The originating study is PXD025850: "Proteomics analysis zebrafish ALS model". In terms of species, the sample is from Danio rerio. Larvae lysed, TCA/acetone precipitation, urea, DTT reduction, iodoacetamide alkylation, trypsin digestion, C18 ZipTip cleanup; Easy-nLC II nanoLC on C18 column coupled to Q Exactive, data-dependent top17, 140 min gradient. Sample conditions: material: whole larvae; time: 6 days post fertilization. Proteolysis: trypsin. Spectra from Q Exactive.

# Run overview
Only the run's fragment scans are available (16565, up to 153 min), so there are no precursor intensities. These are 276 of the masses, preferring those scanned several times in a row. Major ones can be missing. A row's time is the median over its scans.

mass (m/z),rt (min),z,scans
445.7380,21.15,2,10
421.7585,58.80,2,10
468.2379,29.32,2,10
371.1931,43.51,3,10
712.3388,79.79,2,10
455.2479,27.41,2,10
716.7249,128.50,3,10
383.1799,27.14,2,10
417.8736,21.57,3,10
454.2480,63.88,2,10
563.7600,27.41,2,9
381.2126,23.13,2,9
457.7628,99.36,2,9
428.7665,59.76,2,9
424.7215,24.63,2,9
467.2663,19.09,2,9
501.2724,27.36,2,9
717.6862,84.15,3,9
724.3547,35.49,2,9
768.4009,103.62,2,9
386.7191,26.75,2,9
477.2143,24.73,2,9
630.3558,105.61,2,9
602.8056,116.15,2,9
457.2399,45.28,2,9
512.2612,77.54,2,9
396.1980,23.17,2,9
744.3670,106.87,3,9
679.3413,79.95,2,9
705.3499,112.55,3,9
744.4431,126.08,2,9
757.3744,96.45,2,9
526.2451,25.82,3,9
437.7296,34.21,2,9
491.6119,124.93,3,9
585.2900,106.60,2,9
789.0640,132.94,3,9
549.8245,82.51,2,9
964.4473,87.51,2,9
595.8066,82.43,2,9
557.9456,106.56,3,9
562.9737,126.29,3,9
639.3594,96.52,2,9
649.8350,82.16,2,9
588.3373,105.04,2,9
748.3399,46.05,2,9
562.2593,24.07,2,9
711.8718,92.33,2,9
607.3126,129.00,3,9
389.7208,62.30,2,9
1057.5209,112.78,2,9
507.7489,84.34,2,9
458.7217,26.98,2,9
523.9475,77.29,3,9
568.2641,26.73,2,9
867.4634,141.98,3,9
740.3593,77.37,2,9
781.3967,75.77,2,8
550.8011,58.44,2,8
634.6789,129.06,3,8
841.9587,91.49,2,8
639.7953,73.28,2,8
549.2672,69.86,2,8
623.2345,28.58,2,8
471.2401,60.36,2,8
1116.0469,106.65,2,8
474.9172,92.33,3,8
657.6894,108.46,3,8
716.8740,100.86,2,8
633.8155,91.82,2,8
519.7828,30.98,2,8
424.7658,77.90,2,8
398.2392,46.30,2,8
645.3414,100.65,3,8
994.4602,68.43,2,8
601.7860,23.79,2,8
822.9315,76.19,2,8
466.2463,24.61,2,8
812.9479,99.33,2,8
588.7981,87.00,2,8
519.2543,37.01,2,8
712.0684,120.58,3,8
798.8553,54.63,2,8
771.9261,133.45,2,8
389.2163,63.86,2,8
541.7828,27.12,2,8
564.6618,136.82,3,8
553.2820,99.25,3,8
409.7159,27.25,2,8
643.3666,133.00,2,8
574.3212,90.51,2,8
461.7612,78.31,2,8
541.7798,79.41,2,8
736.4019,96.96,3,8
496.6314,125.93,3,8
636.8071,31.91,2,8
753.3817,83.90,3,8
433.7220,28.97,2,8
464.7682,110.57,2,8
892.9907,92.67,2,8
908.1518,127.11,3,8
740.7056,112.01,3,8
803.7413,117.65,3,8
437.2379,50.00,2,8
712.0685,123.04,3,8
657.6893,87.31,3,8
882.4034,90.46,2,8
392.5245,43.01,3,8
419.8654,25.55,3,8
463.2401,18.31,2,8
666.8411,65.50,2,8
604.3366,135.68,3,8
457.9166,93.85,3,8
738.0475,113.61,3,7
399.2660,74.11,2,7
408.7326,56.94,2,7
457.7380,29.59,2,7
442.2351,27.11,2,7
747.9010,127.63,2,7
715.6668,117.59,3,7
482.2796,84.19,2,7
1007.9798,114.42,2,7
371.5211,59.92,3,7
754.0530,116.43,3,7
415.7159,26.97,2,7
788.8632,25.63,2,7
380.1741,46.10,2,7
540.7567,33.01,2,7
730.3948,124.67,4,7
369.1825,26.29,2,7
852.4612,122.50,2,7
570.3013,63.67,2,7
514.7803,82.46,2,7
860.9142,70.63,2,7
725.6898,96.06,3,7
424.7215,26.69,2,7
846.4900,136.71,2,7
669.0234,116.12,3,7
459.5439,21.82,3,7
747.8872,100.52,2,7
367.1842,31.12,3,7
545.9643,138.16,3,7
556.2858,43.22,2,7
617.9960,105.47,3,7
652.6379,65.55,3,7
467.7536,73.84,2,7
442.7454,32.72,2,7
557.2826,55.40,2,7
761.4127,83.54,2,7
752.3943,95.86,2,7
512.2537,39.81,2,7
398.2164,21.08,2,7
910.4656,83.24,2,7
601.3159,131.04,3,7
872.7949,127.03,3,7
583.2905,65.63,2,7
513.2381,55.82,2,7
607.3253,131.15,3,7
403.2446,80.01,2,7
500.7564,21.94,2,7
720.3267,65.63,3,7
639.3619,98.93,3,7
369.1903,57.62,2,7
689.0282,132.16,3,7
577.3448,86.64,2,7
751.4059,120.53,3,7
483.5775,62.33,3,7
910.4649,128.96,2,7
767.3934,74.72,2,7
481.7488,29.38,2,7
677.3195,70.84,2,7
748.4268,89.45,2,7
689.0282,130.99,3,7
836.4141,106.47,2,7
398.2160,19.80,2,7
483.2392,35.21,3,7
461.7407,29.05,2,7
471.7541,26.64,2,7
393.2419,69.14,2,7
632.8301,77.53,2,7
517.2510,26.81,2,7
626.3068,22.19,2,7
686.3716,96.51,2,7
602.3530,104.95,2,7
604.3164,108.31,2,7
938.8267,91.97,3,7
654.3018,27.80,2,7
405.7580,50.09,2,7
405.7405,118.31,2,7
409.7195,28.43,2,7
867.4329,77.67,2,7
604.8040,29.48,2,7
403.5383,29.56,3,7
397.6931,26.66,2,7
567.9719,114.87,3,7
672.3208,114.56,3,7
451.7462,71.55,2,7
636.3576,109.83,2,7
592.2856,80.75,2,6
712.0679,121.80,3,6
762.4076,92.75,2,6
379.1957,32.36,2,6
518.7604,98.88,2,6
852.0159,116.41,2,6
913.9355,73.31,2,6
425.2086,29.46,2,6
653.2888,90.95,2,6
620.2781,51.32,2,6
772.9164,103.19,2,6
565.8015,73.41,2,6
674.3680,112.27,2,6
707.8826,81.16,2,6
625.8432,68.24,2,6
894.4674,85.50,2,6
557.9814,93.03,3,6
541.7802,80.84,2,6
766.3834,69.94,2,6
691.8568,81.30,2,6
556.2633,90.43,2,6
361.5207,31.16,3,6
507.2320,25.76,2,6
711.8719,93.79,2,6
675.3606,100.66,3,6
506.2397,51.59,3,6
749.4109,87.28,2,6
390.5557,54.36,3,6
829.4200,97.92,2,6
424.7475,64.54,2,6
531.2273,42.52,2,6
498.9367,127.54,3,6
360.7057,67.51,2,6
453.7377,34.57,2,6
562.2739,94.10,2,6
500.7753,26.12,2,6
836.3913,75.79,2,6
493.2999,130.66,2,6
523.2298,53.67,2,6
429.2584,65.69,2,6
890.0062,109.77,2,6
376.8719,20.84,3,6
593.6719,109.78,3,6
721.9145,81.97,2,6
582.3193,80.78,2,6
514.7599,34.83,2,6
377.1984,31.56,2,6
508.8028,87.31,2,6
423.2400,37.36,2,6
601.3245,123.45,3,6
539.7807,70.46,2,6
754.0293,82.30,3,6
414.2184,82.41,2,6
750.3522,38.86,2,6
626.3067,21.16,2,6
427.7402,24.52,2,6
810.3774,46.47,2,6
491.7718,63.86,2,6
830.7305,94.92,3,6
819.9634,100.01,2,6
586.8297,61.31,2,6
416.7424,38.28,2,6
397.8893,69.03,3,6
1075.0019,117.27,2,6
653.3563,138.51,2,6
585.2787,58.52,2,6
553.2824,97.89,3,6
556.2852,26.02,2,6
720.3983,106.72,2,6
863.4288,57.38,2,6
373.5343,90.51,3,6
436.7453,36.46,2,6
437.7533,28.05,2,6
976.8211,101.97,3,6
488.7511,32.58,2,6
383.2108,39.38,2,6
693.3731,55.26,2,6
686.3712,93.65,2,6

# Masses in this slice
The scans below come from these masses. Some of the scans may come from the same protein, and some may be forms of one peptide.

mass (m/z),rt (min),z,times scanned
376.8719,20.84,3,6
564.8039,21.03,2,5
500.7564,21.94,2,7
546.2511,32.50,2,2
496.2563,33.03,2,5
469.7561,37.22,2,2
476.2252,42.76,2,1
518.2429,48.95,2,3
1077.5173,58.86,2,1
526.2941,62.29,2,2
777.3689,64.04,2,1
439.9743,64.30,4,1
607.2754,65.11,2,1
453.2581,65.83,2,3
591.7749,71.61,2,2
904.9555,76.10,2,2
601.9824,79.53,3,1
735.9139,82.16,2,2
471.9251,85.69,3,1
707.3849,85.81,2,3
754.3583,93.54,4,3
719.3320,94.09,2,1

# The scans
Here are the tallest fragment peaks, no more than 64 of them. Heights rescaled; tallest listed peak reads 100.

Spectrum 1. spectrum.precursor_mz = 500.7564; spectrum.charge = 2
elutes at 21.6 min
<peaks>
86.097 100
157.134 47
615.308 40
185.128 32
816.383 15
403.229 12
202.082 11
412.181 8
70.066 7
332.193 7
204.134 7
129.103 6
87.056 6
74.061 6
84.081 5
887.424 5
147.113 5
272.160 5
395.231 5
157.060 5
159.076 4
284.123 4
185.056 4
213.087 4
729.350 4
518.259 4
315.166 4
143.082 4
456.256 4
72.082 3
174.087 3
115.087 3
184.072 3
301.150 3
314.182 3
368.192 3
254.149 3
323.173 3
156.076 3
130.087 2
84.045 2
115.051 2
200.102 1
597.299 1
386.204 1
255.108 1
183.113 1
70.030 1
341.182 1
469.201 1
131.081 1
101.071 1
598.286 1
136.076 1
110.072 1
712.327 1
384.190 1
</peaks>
Explained peaks: imm P = 70.066, imm Q-NH3 = 84.045, imm K-NH3 = 84.081, imm L/I = 86.097, imm N = 87.056, imm Q = 101.071, y1-H2O = 129.103, y1-NH3 = 130.087, int. AS-CO = 131.081, y1 = 147.113, a2 = 157.134, int. AS = 159.076, int. SN-CO = 174.087, int. SN-H2O = 184.072, b2 = 185.128, int. AQ = 200.102, int. SN = 202.082, y2 = 204.134, int. PD = 213.087, b3-H2O = 254.149, b3 = 272.160, int. PDA = 284.123, y3-H2O = 314.182, y3-NH3 = 315.166, y3 = 332.193, b4-H2O = 368.192, b4 = 386.204, y4 = 403.229, int. PDAQ = 412.181, int. PDAQG = 469.201, y5 = 518.259, y6-H2O = 597.299, b6 = 598.286, y6 = 615.308, y7-NH3 = 712.327, y7 = 729.350, y8 = 816.383, y9 = 887.424
Call: LASNPDAQGK
Confidence: 0.99
Other candidates: none found
Protein: Serine (Or cysteine) proteinase inhibitor, clade A (Alpha-1 antiproteinase, antitrypsin), member 1, like precursor (serpina1l, A0A8N7V0N1)

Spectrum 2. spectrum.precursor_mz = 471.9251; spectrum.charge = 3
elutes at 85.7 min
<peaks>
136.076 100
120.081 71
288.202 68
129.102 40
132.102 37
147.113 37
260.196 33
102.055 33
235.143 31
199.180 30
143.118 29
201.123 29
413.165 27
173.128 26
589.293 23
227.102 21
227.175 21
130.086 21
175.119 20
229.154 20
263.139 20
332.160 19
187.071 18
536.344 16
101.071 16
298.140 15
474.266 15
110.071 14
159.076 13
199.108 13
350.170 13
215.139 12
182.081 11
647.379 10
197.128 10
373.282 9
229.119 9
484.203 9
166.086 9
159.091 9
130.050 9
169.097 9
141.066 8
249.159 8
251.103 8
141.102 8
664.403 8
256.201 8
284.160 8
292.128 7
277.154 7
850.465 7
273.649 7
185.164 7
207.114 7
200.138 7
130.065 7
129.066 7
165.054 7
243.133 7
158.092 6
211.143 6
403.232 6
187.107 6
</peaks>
Explained peaks: imm Q = 101.071, imm E = 102.055, y1-H2O = 129.102, y1-NH3 = 130.086, imm Y = 136.076, y1 = 147.113, a2 = 235.143, y2 = 260.196, b2 = 263.139, b3-H2O = 332.160, b3 = 350.170, y3 = 373.282, y4 = 536.344, y5-NH3 = 647.379, y5 = 664.403, y7 = 850.465
Call: VYSLTGEQYILK
Confidence: 0.99
Other candidates: none found
Protein: Cathepsin D (ctsd, Q8AWD9)

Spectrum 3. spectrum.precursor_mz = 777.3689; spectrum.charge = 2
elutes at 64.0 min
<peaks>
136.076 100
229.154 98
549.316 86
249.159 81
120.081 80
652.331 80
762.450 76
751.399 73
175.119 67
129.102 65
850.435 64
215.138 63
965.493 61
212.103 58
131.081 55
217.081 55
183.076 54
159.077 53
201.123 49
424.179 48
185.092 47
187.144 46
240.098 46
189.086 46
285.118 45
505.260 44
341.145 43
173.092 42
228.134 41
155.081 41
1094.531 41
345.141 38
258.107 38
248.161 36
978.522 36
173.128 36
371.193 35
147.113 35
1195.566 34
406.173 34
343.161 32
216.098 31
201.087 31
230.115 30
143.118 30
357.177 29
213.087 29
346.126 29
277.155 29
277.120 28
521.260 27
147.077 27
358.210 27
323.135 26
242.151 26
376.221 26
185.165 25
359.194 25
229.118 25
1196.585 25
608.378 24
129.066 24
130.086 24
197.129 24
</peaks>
Explained peaks: imm F = 120.081, y1-H2O = 129.102, y1-NH3 = 130.086, y1 = 147.113, a2 = 173.092, b2-H2O = 183.076, b2 = 201.087, a3 = 230.115, b3-H2O = 240.098, y2 = 248.161, b3 = 258.107, b4-H2O = 341.145, int. TED = 346.126, y3-H2O = 358.210, y3-NH3 = 359.194, y3 = 376.221, y4 = 505.260, y5 = 652.331, y6 = 751.399, y8 = 965.493, y9 = 1094.531
Call: EAGTTEDVVFEQTK
Confidence: 0.99
Other candidates: none found
Protein: Triosephosphate isomerase A (tpi1a, Q1MTI4)

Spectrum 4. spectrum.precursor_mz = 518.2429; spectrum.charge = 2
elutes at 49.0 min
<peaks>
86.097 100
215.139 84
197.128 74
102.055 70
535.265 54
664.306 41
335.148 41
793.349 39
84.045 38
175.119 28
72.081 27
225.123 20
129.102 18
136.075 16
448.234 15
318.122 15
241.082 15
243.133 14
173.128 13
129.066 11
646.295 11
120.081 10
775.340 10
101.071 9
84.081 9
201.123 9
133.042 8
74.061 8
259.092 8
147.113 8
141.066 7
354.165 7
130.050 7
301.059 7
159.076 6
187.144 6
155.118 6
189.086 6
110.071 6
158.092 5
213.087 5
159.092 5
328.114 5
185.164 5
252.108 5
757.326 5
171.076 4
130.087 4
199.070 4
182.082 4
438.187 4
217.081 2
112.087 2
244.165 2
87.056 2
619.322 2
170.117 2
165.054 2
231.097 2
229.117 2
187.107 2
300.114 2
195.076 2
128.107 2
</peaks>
Explained peaks: imm E-H2O = 84.045, imm L/I = 86.097, a1 = 102.055, imm R-NH3 = 112.087, imm C(cam) = 133.042, y1-NH3 = 158.092, int. SI-CO = 173.128, y1 = 175.119, int. ES-CO = 189.086, int. ES-H2O = 199.070, int. SI = 201.123, a2 = 215.139, int. ES = 217.081, b2-H2O = 225.123, int. EE-CO = 231.097, int. EE-H2O = 241.082, b2 = 243.133, int. EE = 259.092, y2-NH3 = 318.122, y2 = 335.148, b3-H2O = 354.165, y3 = 448.234, y4 = 535.265, y5-H2O = 646.295, y5 = 664.306, y6-H2O = 775.340, y6 = 793.349
Call: ELEESIC(+57.02)R
Confidence: 0.99
Other candidates: none found
Protein: Serine (Or cysteine) proteinase inhibitor, clade A (Alpha-1 antiproteinase, antitrypsin), member 1, like precursor (serpina1l, A0A8N7V0N1)

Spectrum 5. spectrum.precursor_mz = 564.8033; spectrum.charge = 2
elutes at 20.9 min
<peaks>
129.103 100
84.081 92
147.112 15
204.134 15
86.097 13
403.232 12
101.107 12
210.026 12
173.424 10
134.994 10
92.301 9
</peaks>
Compared with scan 1, this peptide measures about 128.09 Da heavier. Recurring here: scan 1's y1, y2 and y4.
Explained peaks: imm K-NH3 = 84.081, imm L/I = 86.097, a1 = 101.107, y1-H2O = 129.103, y1 = 147.112, y2 = 204.134, y4 = 403.232
Call: KLASNPDAQGK
Confidence: 0.90
Other candidates: none found
Protein: Serine (Or cysteine) proteinase inhibitor, clade A (Alpha-1 antiproteinase, antitrypsin), member 1, like precursor (serpina1l, A0A8N7V0N1)

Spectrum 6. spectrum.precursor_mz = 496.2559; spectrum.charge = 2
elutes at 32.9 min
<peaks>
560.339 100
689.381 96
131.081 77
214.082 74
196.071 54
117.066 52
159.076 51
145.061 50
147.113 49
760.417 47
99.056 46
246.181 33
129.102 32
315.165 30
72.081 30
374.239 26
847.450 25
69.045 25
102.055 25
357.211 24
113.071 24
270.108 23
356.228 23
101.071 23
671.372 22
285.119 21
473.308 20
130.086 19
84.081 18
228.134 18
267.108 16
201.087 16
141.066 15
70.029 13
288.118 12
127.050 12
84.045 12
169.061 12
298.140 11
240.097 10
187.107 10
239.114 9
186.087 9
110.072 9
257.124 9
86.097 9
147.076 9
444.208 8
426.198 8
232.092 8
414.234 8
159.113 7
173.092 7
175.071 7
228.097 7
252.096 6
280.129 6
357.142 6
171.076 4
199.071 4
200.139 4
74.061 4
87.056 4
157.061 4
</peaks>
Explained peaks: imm V = 72.081, imm E-H2O = 84.045, imm K-NH3 = 84.081, imm Q = 101.071, imm E = 102.055, a2 = 117.066, b2-H2O = 127.050, y1-H2O = 129.102, y1-NH3 = 130.086, int. SA-CO = 131.081, int. SA-H2O = 141.066, b2 = 145.061, int. SS-CO = 147.076, y1 = 147.113, int. SS-H2O = 157.061, int. SA = 159.076, int. SV-CO = 159.113, int. AE-CO = 173.092, int. SS = 175.071, int. SV = 187.107, int. VQ-CO = 200.139, int. AE = 201.087, b3-H2O = 214.082, int. VQ = 228.134, b3 = 232.092, y2 = 246.181, int. SAE-H2O = 270.108, b4-H2O = 285.119, int. SAE = 288.118, int. SVQ = 315.165, y3-H2O = 356.228, y3-NH3 = 357.211, y3 = 374.239, int. SVQV = 414.234, int. ESVQ = 444.208, y4 = 473.308, y5 = 560.339, y6-H2O = 671.372, y6 = 689.381, y7 = 760.417, y8 = 847.450
Call: GSSAESVQVK
Confidence: 0.99
Other candidates: none found
Protein: chymotrypsin (ctrl, Q66HW9)

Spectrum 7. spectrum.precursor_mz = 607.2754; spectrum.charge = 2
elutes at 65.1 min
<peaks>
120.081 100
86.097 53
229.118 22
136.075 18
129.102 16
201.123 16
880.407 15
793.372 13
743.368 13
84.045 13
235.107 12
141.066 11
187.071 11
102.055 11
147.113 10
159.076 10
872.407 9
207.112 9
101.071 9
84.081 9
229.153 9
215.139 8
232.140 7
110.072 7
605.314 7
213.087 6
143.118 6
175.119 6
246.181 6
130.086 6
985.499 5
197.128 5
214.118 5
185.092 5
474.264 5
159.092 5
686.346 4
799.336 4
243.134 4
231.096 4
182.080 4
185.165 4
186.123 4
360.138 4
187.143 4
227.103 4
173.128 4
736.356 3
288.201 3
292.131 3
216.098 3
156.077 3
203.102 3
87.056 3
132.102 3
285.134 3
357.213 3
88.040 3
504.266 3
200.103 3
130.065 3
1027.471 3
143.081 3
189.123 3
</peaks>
Explained peaks: imm E-H2O = 84.045, imm K-NH3 = 84.081, imm D = 88.040, imm E = 102.055, imm F = 120.081, y1-H2O = 129.102, y1-NH3 = 130.086, y1 = 147.113, a2 = 159.076, b2 = 187.071, y2-NH3 = 229.153, y2 = 246.181, int. FSG = 292.131, y3-H2O = 357.213, int. TEE = 360.138, y4 = 504.266, y5 = 605.314, y6 = 736.356, y7 = 793.372, y8 = 880.407, y9 = 1027.471
Call: ADFSGMTEEVK
Confidence: 0.99
Other candidates: none found
Protein: Serine (Or cysteine) proteinase inhibitor, clade A (Alpha-1 antiproteinase, antitrypsin), member 1, like precursor (serpina1l, A0A8N7V0N1)
Likely also present: VEIEGPDIEGR, 2+, precursor 607.31. Ions: y1 = 175.119, b2 = 229.118, y2 = 232.140, y4 = 474.264, y6 = 686.346, y7 = 743.368, y8 = 872.407, y9 = 985.499

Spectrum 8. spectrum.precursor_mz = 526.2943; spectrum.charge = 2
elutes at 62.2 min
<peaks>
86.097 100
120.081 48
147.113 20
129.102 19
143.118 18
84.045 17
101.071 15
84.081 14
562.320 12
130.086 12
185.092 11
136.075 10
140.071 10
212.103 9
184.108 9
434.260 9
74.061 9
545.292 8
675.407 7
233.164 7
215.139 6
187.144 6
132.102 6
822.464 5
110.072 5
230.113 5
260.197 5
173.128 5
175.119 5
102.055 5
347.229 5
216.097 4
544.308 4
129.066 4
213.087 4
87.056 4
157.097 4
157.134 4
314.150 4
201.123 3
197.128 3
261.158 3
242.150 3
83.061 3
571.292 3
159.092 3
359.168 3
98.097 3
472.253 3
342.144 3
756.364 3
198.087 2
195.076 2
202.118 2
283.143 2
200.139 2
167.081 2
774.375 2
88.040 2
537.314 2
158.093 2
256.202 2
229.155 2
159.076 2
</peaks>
Explained peaks: imm T = 74.061, imm Q-NH3 = 84.045, imm K-NH3 = 84.081, imm L/I = 86.097, a1 = 101.071, imm F = 120.081, y1-H2O = 129.102, y1-NH3 = 130.086, y1 = 147.113, int. SI-CO = 173.128, int. QS-H2O = 198.087, int. SI = 201.123, a2 = 202.118, b2-H2O = 212.103, b2-NH3 = 213.087, int. QS = 216.097, b2 = 230.113, int. FI-CO = 233.164, int. IQ = 242.150, y2 = 260.197, int. FI = 261.158, y3 = 347.229, b3-H2O = 359.168, y4 = 434.260, b4-H2O = 472.253, y5-H2O = 544.308, y5-NH3 = 545.292, y5 = 562.320, y6 = 675.407, b7-H2O = 774.375, y7 = 822.464
Call: QTFIQSSIK
Confidence: 0.99
Other candidates: none found
Protein: chitinase (chia.2, Q6P006)

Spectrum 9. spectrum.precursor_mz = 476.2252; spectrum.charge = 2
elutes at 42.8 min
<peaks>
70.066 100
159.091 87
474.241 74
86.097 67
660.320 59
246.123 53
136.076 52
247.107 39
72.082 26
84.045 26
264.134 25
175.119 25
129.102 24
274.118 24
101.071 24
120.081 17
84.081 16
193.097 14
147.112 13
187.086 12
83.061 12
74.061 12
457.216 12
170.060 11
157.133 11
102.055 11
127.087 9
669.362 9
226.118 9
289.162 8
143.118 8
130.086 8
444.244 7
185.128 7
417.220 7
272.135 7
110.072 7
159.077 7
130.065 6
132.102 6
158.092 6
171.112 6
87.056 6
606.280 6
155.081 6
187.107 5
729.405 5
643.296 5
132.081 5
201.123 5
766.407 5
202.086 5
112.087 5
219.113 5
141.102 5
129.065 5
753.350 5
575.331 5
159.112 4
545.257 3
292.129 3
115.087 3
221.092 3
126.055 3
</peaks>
Explained peaks: imm Q-NH3 = 84.045, imm N = 87.056, a1 = 101.071, imm R-NH3 = 112.087, imm Y = 136.076, y1-NH3 = 158.092, imm W = 159.091, y1 = 175.119, a2 = 264.134, y2-NH3 = 272.135, b2-H2O = 274.118, y2 = 289.162, b2 = 292.129, y3 = 417.220, y4-NH3 = 457.216, y4 = 474.241, y5-NH3 = 643.296, y5 = 660.320
Call: QYWGQNR
Confidence: 0.99
Other candidates: none found
Protein: chymotrypsin (ctrl, Q66HW9)

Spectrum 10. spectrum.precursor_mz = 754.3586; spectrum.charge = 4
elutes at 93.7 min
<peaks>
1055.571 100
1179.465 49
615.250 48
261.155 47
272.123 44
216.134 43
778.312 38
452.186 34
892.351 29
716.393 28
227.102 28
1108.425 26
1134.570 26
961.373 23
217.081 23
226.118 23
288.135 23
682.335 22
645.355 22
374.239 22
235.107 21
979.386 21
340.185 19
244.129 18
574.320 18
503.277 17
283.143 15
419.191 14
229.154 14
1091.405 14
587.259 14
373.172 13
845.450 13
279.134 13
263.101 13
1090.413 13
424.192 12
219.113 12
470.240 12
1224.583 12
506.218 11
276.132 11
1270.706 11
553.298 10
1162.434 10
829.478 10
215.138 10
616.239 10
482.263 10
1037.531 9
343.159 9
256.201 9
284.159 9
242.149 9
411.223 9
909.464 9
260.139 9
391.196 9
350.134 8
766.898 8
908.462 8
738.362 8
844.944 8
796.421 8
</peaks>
Explained peaks: int. SK = 216.134, int. SE = 217.081, int. AF = 219.113, int. PE = 227.102, int. FS = 235.107, y2-NH3 = 244.129, y2 = 261.155, int. DF = 263.101, int. GVD = 272.123, int. AFG = 276.132, int. PEI = 340.185, int. AAAE = 343.159, int. DFS = 350.134, y3 = 374.239, int. PEIA = 411.223, int. FGVD = 419.191, a4 = 424.192, b4 = 452.186, int. PEIAA = 482.263, y4 = 503.277, int. PEIAAA = 553.298, y5 = 574.320, a5 = 587.259, b5 = 615.250, y6 = 645.355, y7 = 716.393, y14++ = 766.898, b6 = 778.312, y8 = 829.478, y16++ = 844.944, y16++ isotope = 845.450, b7 = 892.351, y17-H2O++ = 909.464, b8-H2O = 961.373, b8 = 979.386, y10 = 1055.571, b9-H2O = 1090.413, b9-NH3 = 1091.405, b9 = 1108.425, b10-NH3 = 1162.434, b10 = 1179.465, y12 = 1270.706
Call: DAQHYYNSEAFGVDFSKPEIAAAEINK
Confidence: 0.99
Other candidates: none found
Protein: Serine (Or cysteine) proteinase inhibitor, clade A (Alpha-1 antiproteinase, antitrypsin), member 1, like precursor (serpina1l, A0A8N7V0N1)

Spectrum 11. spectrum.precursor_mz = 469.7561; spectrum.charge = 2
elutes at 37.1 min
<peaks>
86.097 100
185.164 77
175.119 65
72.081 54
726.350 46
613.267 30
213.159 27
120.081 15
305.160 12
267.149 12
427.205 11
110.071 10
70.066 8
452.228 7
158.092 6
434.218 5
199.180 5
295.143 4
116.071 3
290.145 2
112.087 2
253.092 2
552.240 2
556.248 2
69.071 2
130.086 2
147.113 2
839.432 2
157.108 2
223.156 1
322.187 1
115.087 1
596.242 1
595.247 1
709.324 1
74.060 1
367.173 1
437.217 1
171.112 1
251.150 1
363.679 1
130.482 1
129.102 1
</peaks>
Explained peaks: imm V = 72.081, imm L/I = 86.097, imm H = 110.071, imm R-NH3 = 112.087, y1-H2O = 157.108, y1-NH3 = 158.092, int. LG = 171.112, y1 = 175.119, a2 = 185.164, b2 = 213.159, int. HD = 253.092, y2 = 290.145, y6++ = 363.679, y3 = 427.205, y4 = 556.248, y5-NH3 = 596.242, y5 = 613.267, y6-NH3 = 709.324, y6 = 726.350, y7 = 839.432
Call: VILGEHDR
Confidence: 0.99
Other candidates: none found
Protein: chymotrypsin (ctrl, Q66HW9)

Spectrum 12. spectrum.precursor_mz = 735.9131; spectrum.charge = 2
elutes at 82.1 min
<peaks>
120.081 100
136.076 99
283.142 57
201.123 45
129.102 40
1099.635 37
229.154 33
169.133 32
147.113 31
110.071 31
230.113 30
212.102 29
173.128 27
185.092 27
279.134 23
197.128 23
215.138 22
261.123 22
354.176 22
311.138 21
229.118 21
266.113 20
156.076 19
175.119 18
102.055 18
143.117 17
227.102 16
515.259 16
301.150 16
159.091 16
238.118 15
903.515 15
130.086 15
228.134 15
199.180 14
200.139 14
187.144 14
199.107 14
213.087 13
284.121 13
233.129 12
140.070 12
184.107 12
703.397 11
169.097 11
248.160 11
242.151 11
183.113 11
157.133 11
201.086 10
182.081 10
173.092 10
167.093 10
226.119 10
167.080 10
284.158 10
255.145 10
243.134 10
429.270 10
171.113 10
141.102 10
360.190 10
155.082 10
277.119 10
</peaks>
Explained peaks: y1-H2O = 129.102, y1-NH3 = 130.086, y1 = 147.113, b2-H2O = 212.102, b2-NH3 = 213.087, b2 = 230.113, b3-H2O = 283.142, b3-NH3 = 284.121, int. PVS = 284.158, b3 = 301.150, b4-H2O = 354.176, y6 = 703.397, y8 = 903.515, y10 = 1099.635
Call: QTAAPVSIIQTVDK
Confidence: 0.90
Other candidates: none found
Protein: Thy-1 cell surface antigen (thy1, A2BFD8)

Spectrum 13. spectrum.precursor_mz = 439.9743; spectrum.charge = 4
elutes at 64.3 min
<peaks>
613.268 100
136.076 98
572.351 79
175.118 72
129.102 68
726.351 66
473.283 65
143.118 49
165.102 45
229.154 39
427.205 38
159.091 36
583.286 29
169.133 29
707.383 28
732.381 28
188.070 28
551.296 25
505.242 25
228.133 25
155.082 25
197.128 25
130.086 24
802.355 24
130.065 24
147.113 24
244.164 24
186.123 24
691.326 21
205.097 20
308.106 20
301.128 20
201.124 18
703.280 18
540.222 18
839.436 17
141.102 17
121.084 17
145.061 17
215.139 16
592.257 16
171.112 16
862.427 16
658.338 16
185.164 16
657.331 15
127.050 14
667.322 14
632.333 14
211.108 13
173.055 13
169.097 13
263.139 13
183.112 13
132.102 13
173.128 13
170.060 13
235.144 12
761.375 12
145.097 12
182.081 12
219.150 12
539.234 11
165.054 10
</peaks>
Compared with scan 11, this peptide measures about 818.37 Da heavier. Recurring here: scan 11's y1, y3, y5, y6 and y7.
Explained peaks: imm Y = 136.076, y1 = 175.118, y5+++ = 205.097, b2-NH3 = 211.108, b2 = 228.133, y3 = 427.205, y5 = 613.268, b12-NH3++ = 657.331, y6 = 726.351, b7-NH3 = 802.355, y7 = 839.436
Call: VQAGYHYVILGEHDR
Confidence: 0.99
Other candidates: none found
Protein: chymotrypsin (ctrl, Q66HW9)

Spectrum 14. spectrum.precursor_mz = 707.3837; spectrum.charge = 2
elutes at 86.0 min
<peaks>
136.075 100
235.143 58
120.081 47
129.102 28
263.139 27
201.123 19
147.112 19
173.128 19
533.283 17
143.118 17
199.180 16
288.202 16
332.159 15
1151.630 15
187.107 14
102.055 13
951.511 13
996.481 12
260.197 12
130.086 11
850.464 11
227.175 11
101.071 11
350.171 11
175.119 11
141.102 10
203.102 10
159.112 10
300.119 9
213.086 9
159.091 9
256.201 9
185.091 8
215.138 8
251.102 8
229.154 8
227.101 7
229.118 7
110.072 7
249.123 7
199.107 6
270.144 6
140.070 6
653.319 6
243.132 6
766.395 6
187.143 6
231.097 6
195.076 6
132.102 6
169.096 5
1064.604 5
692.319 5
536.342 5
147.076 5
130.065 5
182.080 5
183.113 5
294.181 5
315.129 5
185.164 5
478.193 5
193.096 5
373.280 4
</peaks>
Same neutral mass as scan 2, at another charge and at about the same time. The peaks in common include that scan's b2, b3, y1, y2, y3, y4 and y7.
Explained peaks: imm Q = 101.071, imm E = 102.055, y1-H2O = 129.102, y1-NH3 = 130.086, imm Y = 136.075, y1 = 147.112, a2 = 235.143, y2 = 260.197, b2 = 263.139, int. GEQ = 315.129, b3-H2O = 332.159, b3 = 350.171, y3 = 373.280, int. GEQY = 478.193, y4 = 536.342, y7 = 850.464, y8 = 951.511, y9 = 1064.604, y10 = 1151.630
Call: VYSLTGEQYILK
Confidence: 0.99
Other candidates: none found
Protein: Cathepsin D (ctsd, Q8AWD9)

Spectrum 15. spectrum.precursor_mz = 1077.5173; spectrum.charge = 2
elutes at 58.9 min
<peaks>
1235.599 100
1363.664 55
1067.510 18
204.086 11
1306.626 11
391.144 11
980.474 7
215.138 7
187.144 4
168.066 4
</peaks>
Explained peaks: a2 = 187.144, b2 = 215.138, int. TSSD = 391.144, y10 = 980.474, y11 = 1067.510, y13 = 1235.599, y14 = 1306.626, y15 = 1363.664
Call: LTSSDTSVGAPASGPASAGTYTR
Confidence: 0.90
Other candidates: none found
Protein: chitinase (chia.2, Q6P006)

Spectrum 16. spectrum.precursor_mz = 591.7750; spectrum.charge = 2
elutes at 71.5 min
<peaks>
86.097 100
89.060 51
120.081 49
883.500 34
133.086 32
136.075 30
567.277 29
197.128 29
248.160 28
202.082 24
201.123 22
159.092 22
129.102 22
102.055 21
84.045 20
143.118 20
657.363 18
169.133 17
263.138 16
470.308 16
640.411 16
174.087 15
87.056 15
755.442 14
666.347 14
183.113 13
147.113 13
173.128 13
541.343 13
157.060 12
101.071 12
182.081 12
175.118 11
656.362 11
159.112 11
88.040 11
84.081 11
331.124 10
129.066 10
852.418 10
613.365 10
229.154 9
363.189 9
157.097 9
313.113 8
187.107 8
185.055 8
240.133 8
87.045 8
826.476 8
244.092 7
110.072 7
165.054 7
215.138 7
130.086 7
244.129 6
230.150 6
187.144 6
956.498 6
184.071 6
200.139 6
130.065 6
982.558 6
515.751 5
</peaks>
Explained peaks: imm E-H2O = 84.045, imm K-NH3 = 84.081, a1 = 87.056, imm D = 88.040, imm E = 102.055, imm F = 120.081, y1-H2O = 129.102, y1-NH3 = 130.086, y1 = 147.113, imm W = 159.092, a2 = 174.087, b2-H2O = 184.071, b2-NH3 = 185.055, b2 = 202.082, y2-H2O = 230.150, y2 = 248.160, b3-H2O = 313.113, b3 = 331.124, y3 = 363.189, y5 = 567.277, y6 = 666.347, y7 = 852.418
Call: NSEWVGFDTK
Confidence: 0.99
Other candidates: none found
Protein: chitinase (chia.2, Q6P006)

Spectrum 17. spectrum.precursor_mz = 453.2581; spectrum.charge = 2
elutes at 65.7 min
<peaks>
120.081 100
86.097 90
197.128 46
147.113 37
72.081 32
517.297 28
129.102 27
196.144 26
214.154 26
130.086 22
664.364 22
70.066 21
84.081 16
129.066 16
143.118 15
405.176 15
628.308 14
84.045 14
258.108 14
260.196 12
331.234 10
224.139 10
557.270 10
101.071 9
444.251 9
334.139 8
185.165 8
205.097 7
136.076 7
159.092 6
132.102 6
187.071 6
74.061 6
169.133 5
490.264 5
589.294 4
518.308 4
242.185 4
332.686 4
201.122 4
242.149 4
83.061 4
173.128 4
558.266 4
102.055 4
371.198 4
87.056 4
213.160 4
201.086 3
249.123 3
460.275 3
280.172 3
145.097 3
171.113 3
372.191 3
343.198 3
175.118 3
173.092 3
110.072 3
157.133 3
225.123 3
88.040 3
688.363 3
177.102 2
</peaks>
Explained peaks: imm E-H2O = 84.045, imm K-NH3 = 84.081, imm L/I = 86.097, a1 = 101.071, imm E = 102.055, imm F = 120.081, y1-H2O = 129.102, y1-NH3 = 130.086, y1 = 147.113, int. EA-CO = 173.092, int. FG-CO = 177.102, int. GE = 187.071, int. EA = 201.086, int. FG = 205.097, a2 = 214.154, b2-H2O = 224.139, b2-NH3 = 225.123, b2 = 242.149, y2-H2O = 242.185, int. GEA = 258.108, y2 = 260.196, y3 = 331.234, y6++ = 332.686, int. FGE = 334.139, b3-NH3 = 372.191, int. FGEA = 405.176, p-H2O++ = 444.251, y4 = 460.275, y5 = 517.297, b5-H2O = 557.270, b6-H2O = 628.308, y6 = 664.364
Call: QIFGEAIK
Confidence: 0.99
Other candidates: none found
Protein: Cathepsin D (ctsd, Q8AWD9)

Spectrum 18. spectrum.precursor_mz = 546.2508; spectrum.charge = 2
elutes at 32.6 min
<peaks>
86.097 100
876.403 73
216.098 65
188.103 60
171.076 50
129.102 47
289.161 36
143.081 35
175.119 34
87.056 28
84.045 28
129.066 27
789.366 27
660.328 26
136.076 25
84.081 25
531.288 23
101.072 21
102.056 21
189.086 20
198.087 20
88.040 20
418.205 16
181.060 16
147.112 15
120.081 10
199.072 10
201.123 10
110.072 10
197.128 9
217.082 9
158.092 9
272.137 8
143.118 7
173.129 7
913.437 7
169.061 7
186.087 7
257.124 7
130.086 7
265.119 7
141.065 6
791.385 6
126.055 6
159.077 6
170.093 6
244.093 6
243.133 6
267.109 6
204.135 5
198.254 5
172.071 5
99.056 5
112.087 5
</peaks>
Explained peaks: imm E-H2O = 84.045, imm L/I = 86.097, a1 = 87.056, imm E = 102.056, imm R-NH3 = 112.087, y1-NH3 = 158.092, int. TS-H2O = 171.076, y1 = 175.119, a2 = 188.103, int. TS = 189.086, b2-H2O = 198.087, b2-NH3 = 199.072, b2 = 216.098, int. SE = 217.082, int. EI = 243.133, int. EN = 244.093, y2-NH3 = 272.137, y2 = 289.161, y3 = 418.205, y4 = 531.288, y5 = 660.328, y6 = 789.366, y7 = 876.403
Call: NTSEEIENR
Confidence: 0.99
Other candidates: none found
Protein: Calpain-3 (capn3a, A0A8M6Z1H5)

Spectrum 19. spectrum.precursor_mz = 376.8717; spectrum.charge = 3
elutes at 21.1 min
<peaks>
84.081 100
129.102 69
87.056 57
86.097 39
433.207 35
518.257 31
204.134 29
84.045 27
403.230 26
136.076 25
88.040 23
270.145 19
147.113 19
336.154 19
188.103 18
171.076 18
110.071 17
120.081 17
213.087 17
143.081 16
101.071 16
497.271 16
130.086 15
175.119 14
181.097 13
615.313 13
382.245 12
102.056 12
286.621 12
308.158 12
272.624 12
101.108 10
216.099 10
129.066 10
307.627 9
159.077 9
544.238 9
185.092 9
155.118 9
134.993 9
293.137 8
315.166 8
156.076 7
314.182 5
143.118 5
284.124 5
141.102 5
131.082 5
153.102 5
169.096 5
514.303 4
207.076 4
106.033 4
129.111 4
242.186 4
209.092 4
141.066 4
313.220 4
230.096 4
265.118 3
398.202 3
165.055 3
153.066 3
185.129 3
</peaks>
The same neutral mass as scan 5, at another charge and at about the same time. Recurring here: that scan's y1, y2 and y4.
Explained peaks: imm Q-NH3 = 84.045, imm K-NH3 = 84.081, imm L/I = 86.097, imm N = 87.056, imm D = 88.040, imm Q = 101.071, a1 = 101.108, y1-H2O = 129.102, y1-NH3 = 130.086, y1 = 147.113, y2 = 204.134, b2 = 242.186, int. PDA = 284.124, y6++ = 308.158, b3 = 313.220, y3-H2O = 314.182, y3-NH3 = 315.166, b4-H2O = 382.245, y4 = 403.230, b5-NH3 = 497.271, b5 = 514.303, y5 = 518.257, y6 = 615.313
Call: KLASNPDAQGK
Confidence: 0.99
Other candidates: none found
Protein: Serine (Or cysteine) proteinase inhibitor, clade A (Alpha-1 antiproteinase, antitrypsin), member 1, like precursor (serpina1l, A0A8N7V0N1)

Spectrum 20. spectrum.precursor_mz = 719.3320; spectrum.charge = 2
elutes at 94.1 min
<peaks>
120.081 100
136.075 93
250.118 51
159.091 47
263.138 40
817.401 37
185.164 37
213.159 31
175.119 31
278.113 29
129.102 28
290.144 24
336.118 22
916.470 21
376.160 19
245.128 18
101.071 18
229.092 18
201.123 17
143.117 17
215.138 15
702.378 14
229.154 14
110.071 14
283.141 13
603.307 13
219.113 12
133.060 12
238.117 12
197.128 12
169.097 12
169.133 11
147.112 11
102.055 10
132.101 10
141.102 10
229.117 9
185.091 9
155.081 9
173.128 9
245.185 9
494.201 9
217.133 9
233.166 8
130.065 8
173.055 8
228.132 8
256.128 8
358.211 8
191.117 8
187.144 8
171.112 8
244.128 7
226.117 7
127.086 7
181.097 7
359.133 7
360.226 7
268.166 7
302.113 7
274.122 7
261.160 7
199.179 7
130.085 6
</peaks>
Explained peaks: imm Y = 136.075, imm W = 159.091, y1 = 175.119, y2 = 290.144, b3 = 336.118, int. GDW = 359.133, y5 = 603.307, y6 = 702.378, y7 = 817.401, y8 = 916.470
Call: YGDWVDVVVDDR
Confidence: 0.90
Other candidates: none found
Protein: Calpain-3 (capn3a, A0A8M6Z1H5)

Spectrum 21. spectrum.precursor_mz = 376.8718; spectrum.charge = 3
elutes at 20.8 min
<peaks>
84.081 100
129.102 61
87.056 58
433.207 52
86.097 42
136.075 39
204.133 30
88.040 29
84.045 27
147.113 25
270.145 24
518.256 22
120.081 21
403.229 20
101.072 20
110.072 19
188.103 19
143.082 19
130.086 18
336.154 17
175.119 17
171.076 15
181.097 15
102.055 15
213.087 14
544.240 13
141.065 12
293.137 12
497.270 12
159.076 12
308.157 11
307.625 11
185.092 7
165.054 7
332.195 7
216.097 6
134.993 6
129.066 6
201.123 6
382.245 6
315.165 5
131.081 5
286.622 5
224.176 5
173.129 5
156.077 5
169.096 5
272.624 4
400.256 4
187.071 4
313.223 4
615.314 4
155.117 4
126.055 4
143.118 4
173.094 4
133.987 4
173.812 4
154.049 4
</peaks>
The same precursor as scan 19 and at about the same time. Shared peaks include that scan's b3, y1, y2, y4, y5, y6 and y6++.
Explained peaks: imm Q-NH3 = 84.045, imm K-NH3 = 84.081, imm L/I = 86.097, imm N = 87.056, imm D = 88.040, imm Q = 101.072, y1-H2O = 129.102, y1-NH3 = 130.086, y1 = 147.113, y2 = 204.133, b2-H2O = 224.176, y6++ = 308.157, b3 = 313.223, y3-NH3 = 315.165, y3 = 332.195, b4-H2O = 382.245, b4 = 400.256, y4 = 403.229, b5-NH3 = 497.270, y5 = 518.256, y6 = 615.314
Call: KLASNPDAQGK
Confidence: 0.99
Other candidates: none found
Protein: Serine (Or cysteine) proteinase inhibitor, clade A (Alpha-1 antiproteinase, antitrypsin), member 1, like precursor (serpina1l, A0A8N7V0N1)

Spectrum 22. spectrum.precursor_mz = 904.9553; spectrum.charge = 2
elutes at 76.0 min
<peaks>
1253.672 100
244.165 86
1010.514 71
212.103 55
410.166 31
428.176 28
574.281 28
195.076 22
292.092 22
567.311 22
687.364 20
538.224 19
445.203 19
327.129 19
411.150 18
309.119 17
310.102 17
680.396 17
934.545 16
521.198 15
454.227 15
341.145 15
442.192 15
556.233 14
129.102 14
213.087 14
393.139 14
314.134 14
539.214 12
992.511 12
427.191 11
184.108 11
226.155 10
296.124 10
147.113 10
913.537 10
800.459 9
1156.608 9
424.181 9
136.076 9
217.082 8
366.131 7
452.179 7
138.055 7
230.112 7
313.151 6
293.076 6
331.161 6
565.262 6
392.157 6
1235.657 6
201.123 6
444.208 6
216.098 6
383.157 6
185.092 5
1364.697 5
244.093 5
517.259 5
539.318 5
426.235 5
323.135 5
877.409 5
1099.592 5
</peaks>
Explained peaks: y1-H2O = 129.102, y1 = 147.113, a2 = 184.108, int. PD-CO = 185.092, b2-NH3 = 195.076, b2 = 212.103, int. PD = 213.087, int. GGT = 216.098, int. DT = 217.082, y2-H2O = 226.155, int. TQ = 230.112, int. GGE = 244.093, y2 = 244.165, int. PDT-H2O = 296.124, b3-H2O = 309.119, b3-NH3 = 310.102, int. PDT = 314.134, b3 = 327.129, int. PGGE = 341.145, b4-H2O = 410.166, b4-NH3 = 411.150, b4 = 428.176, int. PDTQ = 442.192, int. PGGEL = 454.227, y5 = 517.259, b5-H2O = 538.224, b5-NH3 = 539.214, b5 = 556.233, int. PGGELL = 567.311, y6 = 574.281, y7 = 687.364, y9 = 913.537, y11 = 1099.592, y12 = 1156.608, y13-H2O = 1235.657, y13 = 1253.672, y14-NH3 = 1364.697
Call: NPDTQPGGELLLGGTDPK
Confidence: 0.99
Other candidates: none found
Protein: Cathepsin D (ctsd, Q8AWD9)

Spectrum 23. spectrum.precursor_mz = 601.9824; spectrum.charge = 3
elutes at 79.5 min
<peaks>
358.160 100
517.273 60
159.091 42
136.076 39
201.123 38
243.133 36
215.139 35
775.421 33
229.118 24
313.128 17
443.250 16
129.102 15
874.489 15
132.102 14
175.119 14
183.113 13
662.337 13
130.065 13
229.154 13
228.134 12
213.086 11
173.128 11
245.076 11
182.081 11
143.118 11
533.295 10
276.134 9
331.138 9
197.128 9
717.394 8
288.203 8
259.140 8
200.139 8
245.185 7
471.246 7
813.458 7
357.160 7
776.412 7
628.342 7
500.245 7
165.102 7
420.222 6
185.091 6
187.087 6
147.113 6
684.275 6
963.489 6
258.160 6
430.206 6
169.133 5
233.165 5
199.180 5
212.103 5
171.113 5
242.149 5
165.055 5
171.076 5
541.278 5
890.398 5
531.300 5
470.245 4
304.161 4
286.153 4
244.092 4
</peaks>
Explained peaks: a2 = 173.128, y1 = 175.119, b2-H2O = 183.113, b2 = 201.123, y5++ = 259.140, y4 = 420.222, y5-NH3 = 500.245, y5 = 517.273, y7 = 717.394
Call: ISPVC(+57.02)LAASSTSIPSGTR
Confidence: 0.90
Other candidates: none found
Protein: chymotrypsin (ctrl, Q66HW9)

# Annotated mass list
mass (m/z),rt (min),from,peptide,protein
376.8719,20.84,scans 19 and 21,KLASNPDAQGK,serpina1l
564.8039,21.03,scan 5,KLASNPDAQGK,serpina1l
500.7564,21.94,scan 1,LASNPDAQGK,serpina1l
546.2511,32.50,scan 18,NTSEEIENR,capn3a
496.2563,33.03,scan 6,GSSAESVQVK,ctrl
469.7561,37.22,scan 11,VILGEHDR,ctrl
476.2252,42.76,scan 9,QYWGQNR,ctrl
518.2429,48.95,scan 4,ELEESIC(+57.02)R,serpina1l
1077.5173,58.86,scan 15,LTSSDTSVGAPASGPASAGTYTR,chia.2
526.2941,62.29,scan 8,QTFIQSSIK,chia.2
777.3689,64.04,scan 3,EAGTTEDVVFEQTK,tpi1a
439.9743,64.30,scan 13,VQAGYHYVILGEHDR,ctrl
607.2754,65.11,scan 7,ADFSGMTEEVK,serpina1l
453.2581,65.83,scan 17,QIFGEAIK,ctsd
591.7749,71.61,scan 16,NSEWVGFDTK,chia.2
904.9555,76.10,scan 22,NPDTQPGGELLLGGTDPK,ctsd
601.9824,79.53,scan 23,ISPVC(+57.02)LAASSTSIPSGTR,ctrl
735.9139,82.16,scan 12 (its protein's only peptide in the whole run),QTAAPVSIIQTVDK,thy1 (rests on one peptide)
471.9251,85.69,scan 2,VYSLTGEQYILK,ctsd
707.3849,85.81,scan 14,VYSLTGEQYILK,ctsd
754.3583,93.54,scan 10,DAQHYYNSEAFGVDFSKPEIAAAEINK,serpina1l
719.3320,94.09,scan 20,YGDWVDVVVDDR,capn3a

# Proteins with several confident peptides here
- Scans 1, 4, 5, 7, 10, 19 and 21: 5 peptides of Serine (Or cysteine) proteinase inhibitor, clade A (Alpha-1 antiproteinase, antitrypsin), member 1, like precursor (serpina1l, A0A8N7V0N1). These scans cover residues 80-90, 173-199, 302-309 and 356-366 of its 433 residues.
- Scans 2, 14, 17 and 22: 3 peptides of Cathepsin D (ctsd, Q8AWD9). These scans cover residues 163-170, 222-239 and 332-343 of its 398 residues.
- Scans 6, 9, 11, 13 and 23: 5 peptides of chymotrypsin (ctrl, Q66HW9). These scans cover residues 76-100, 135-152 and 185-191 of its 261 residues.
- Scans 8, 15 and 16: 3 peptides of chitinase (chia.2, Q6P006). These scans cover residues 117-125, 273-295 and 328-337 of its 470 residues.
- Scans 18 and 20: 2 peptides of Calpain-3 (capn3a, A0A8M6Z1H5). These scans cover residues 151-162 and 515-523 of its 733 residues.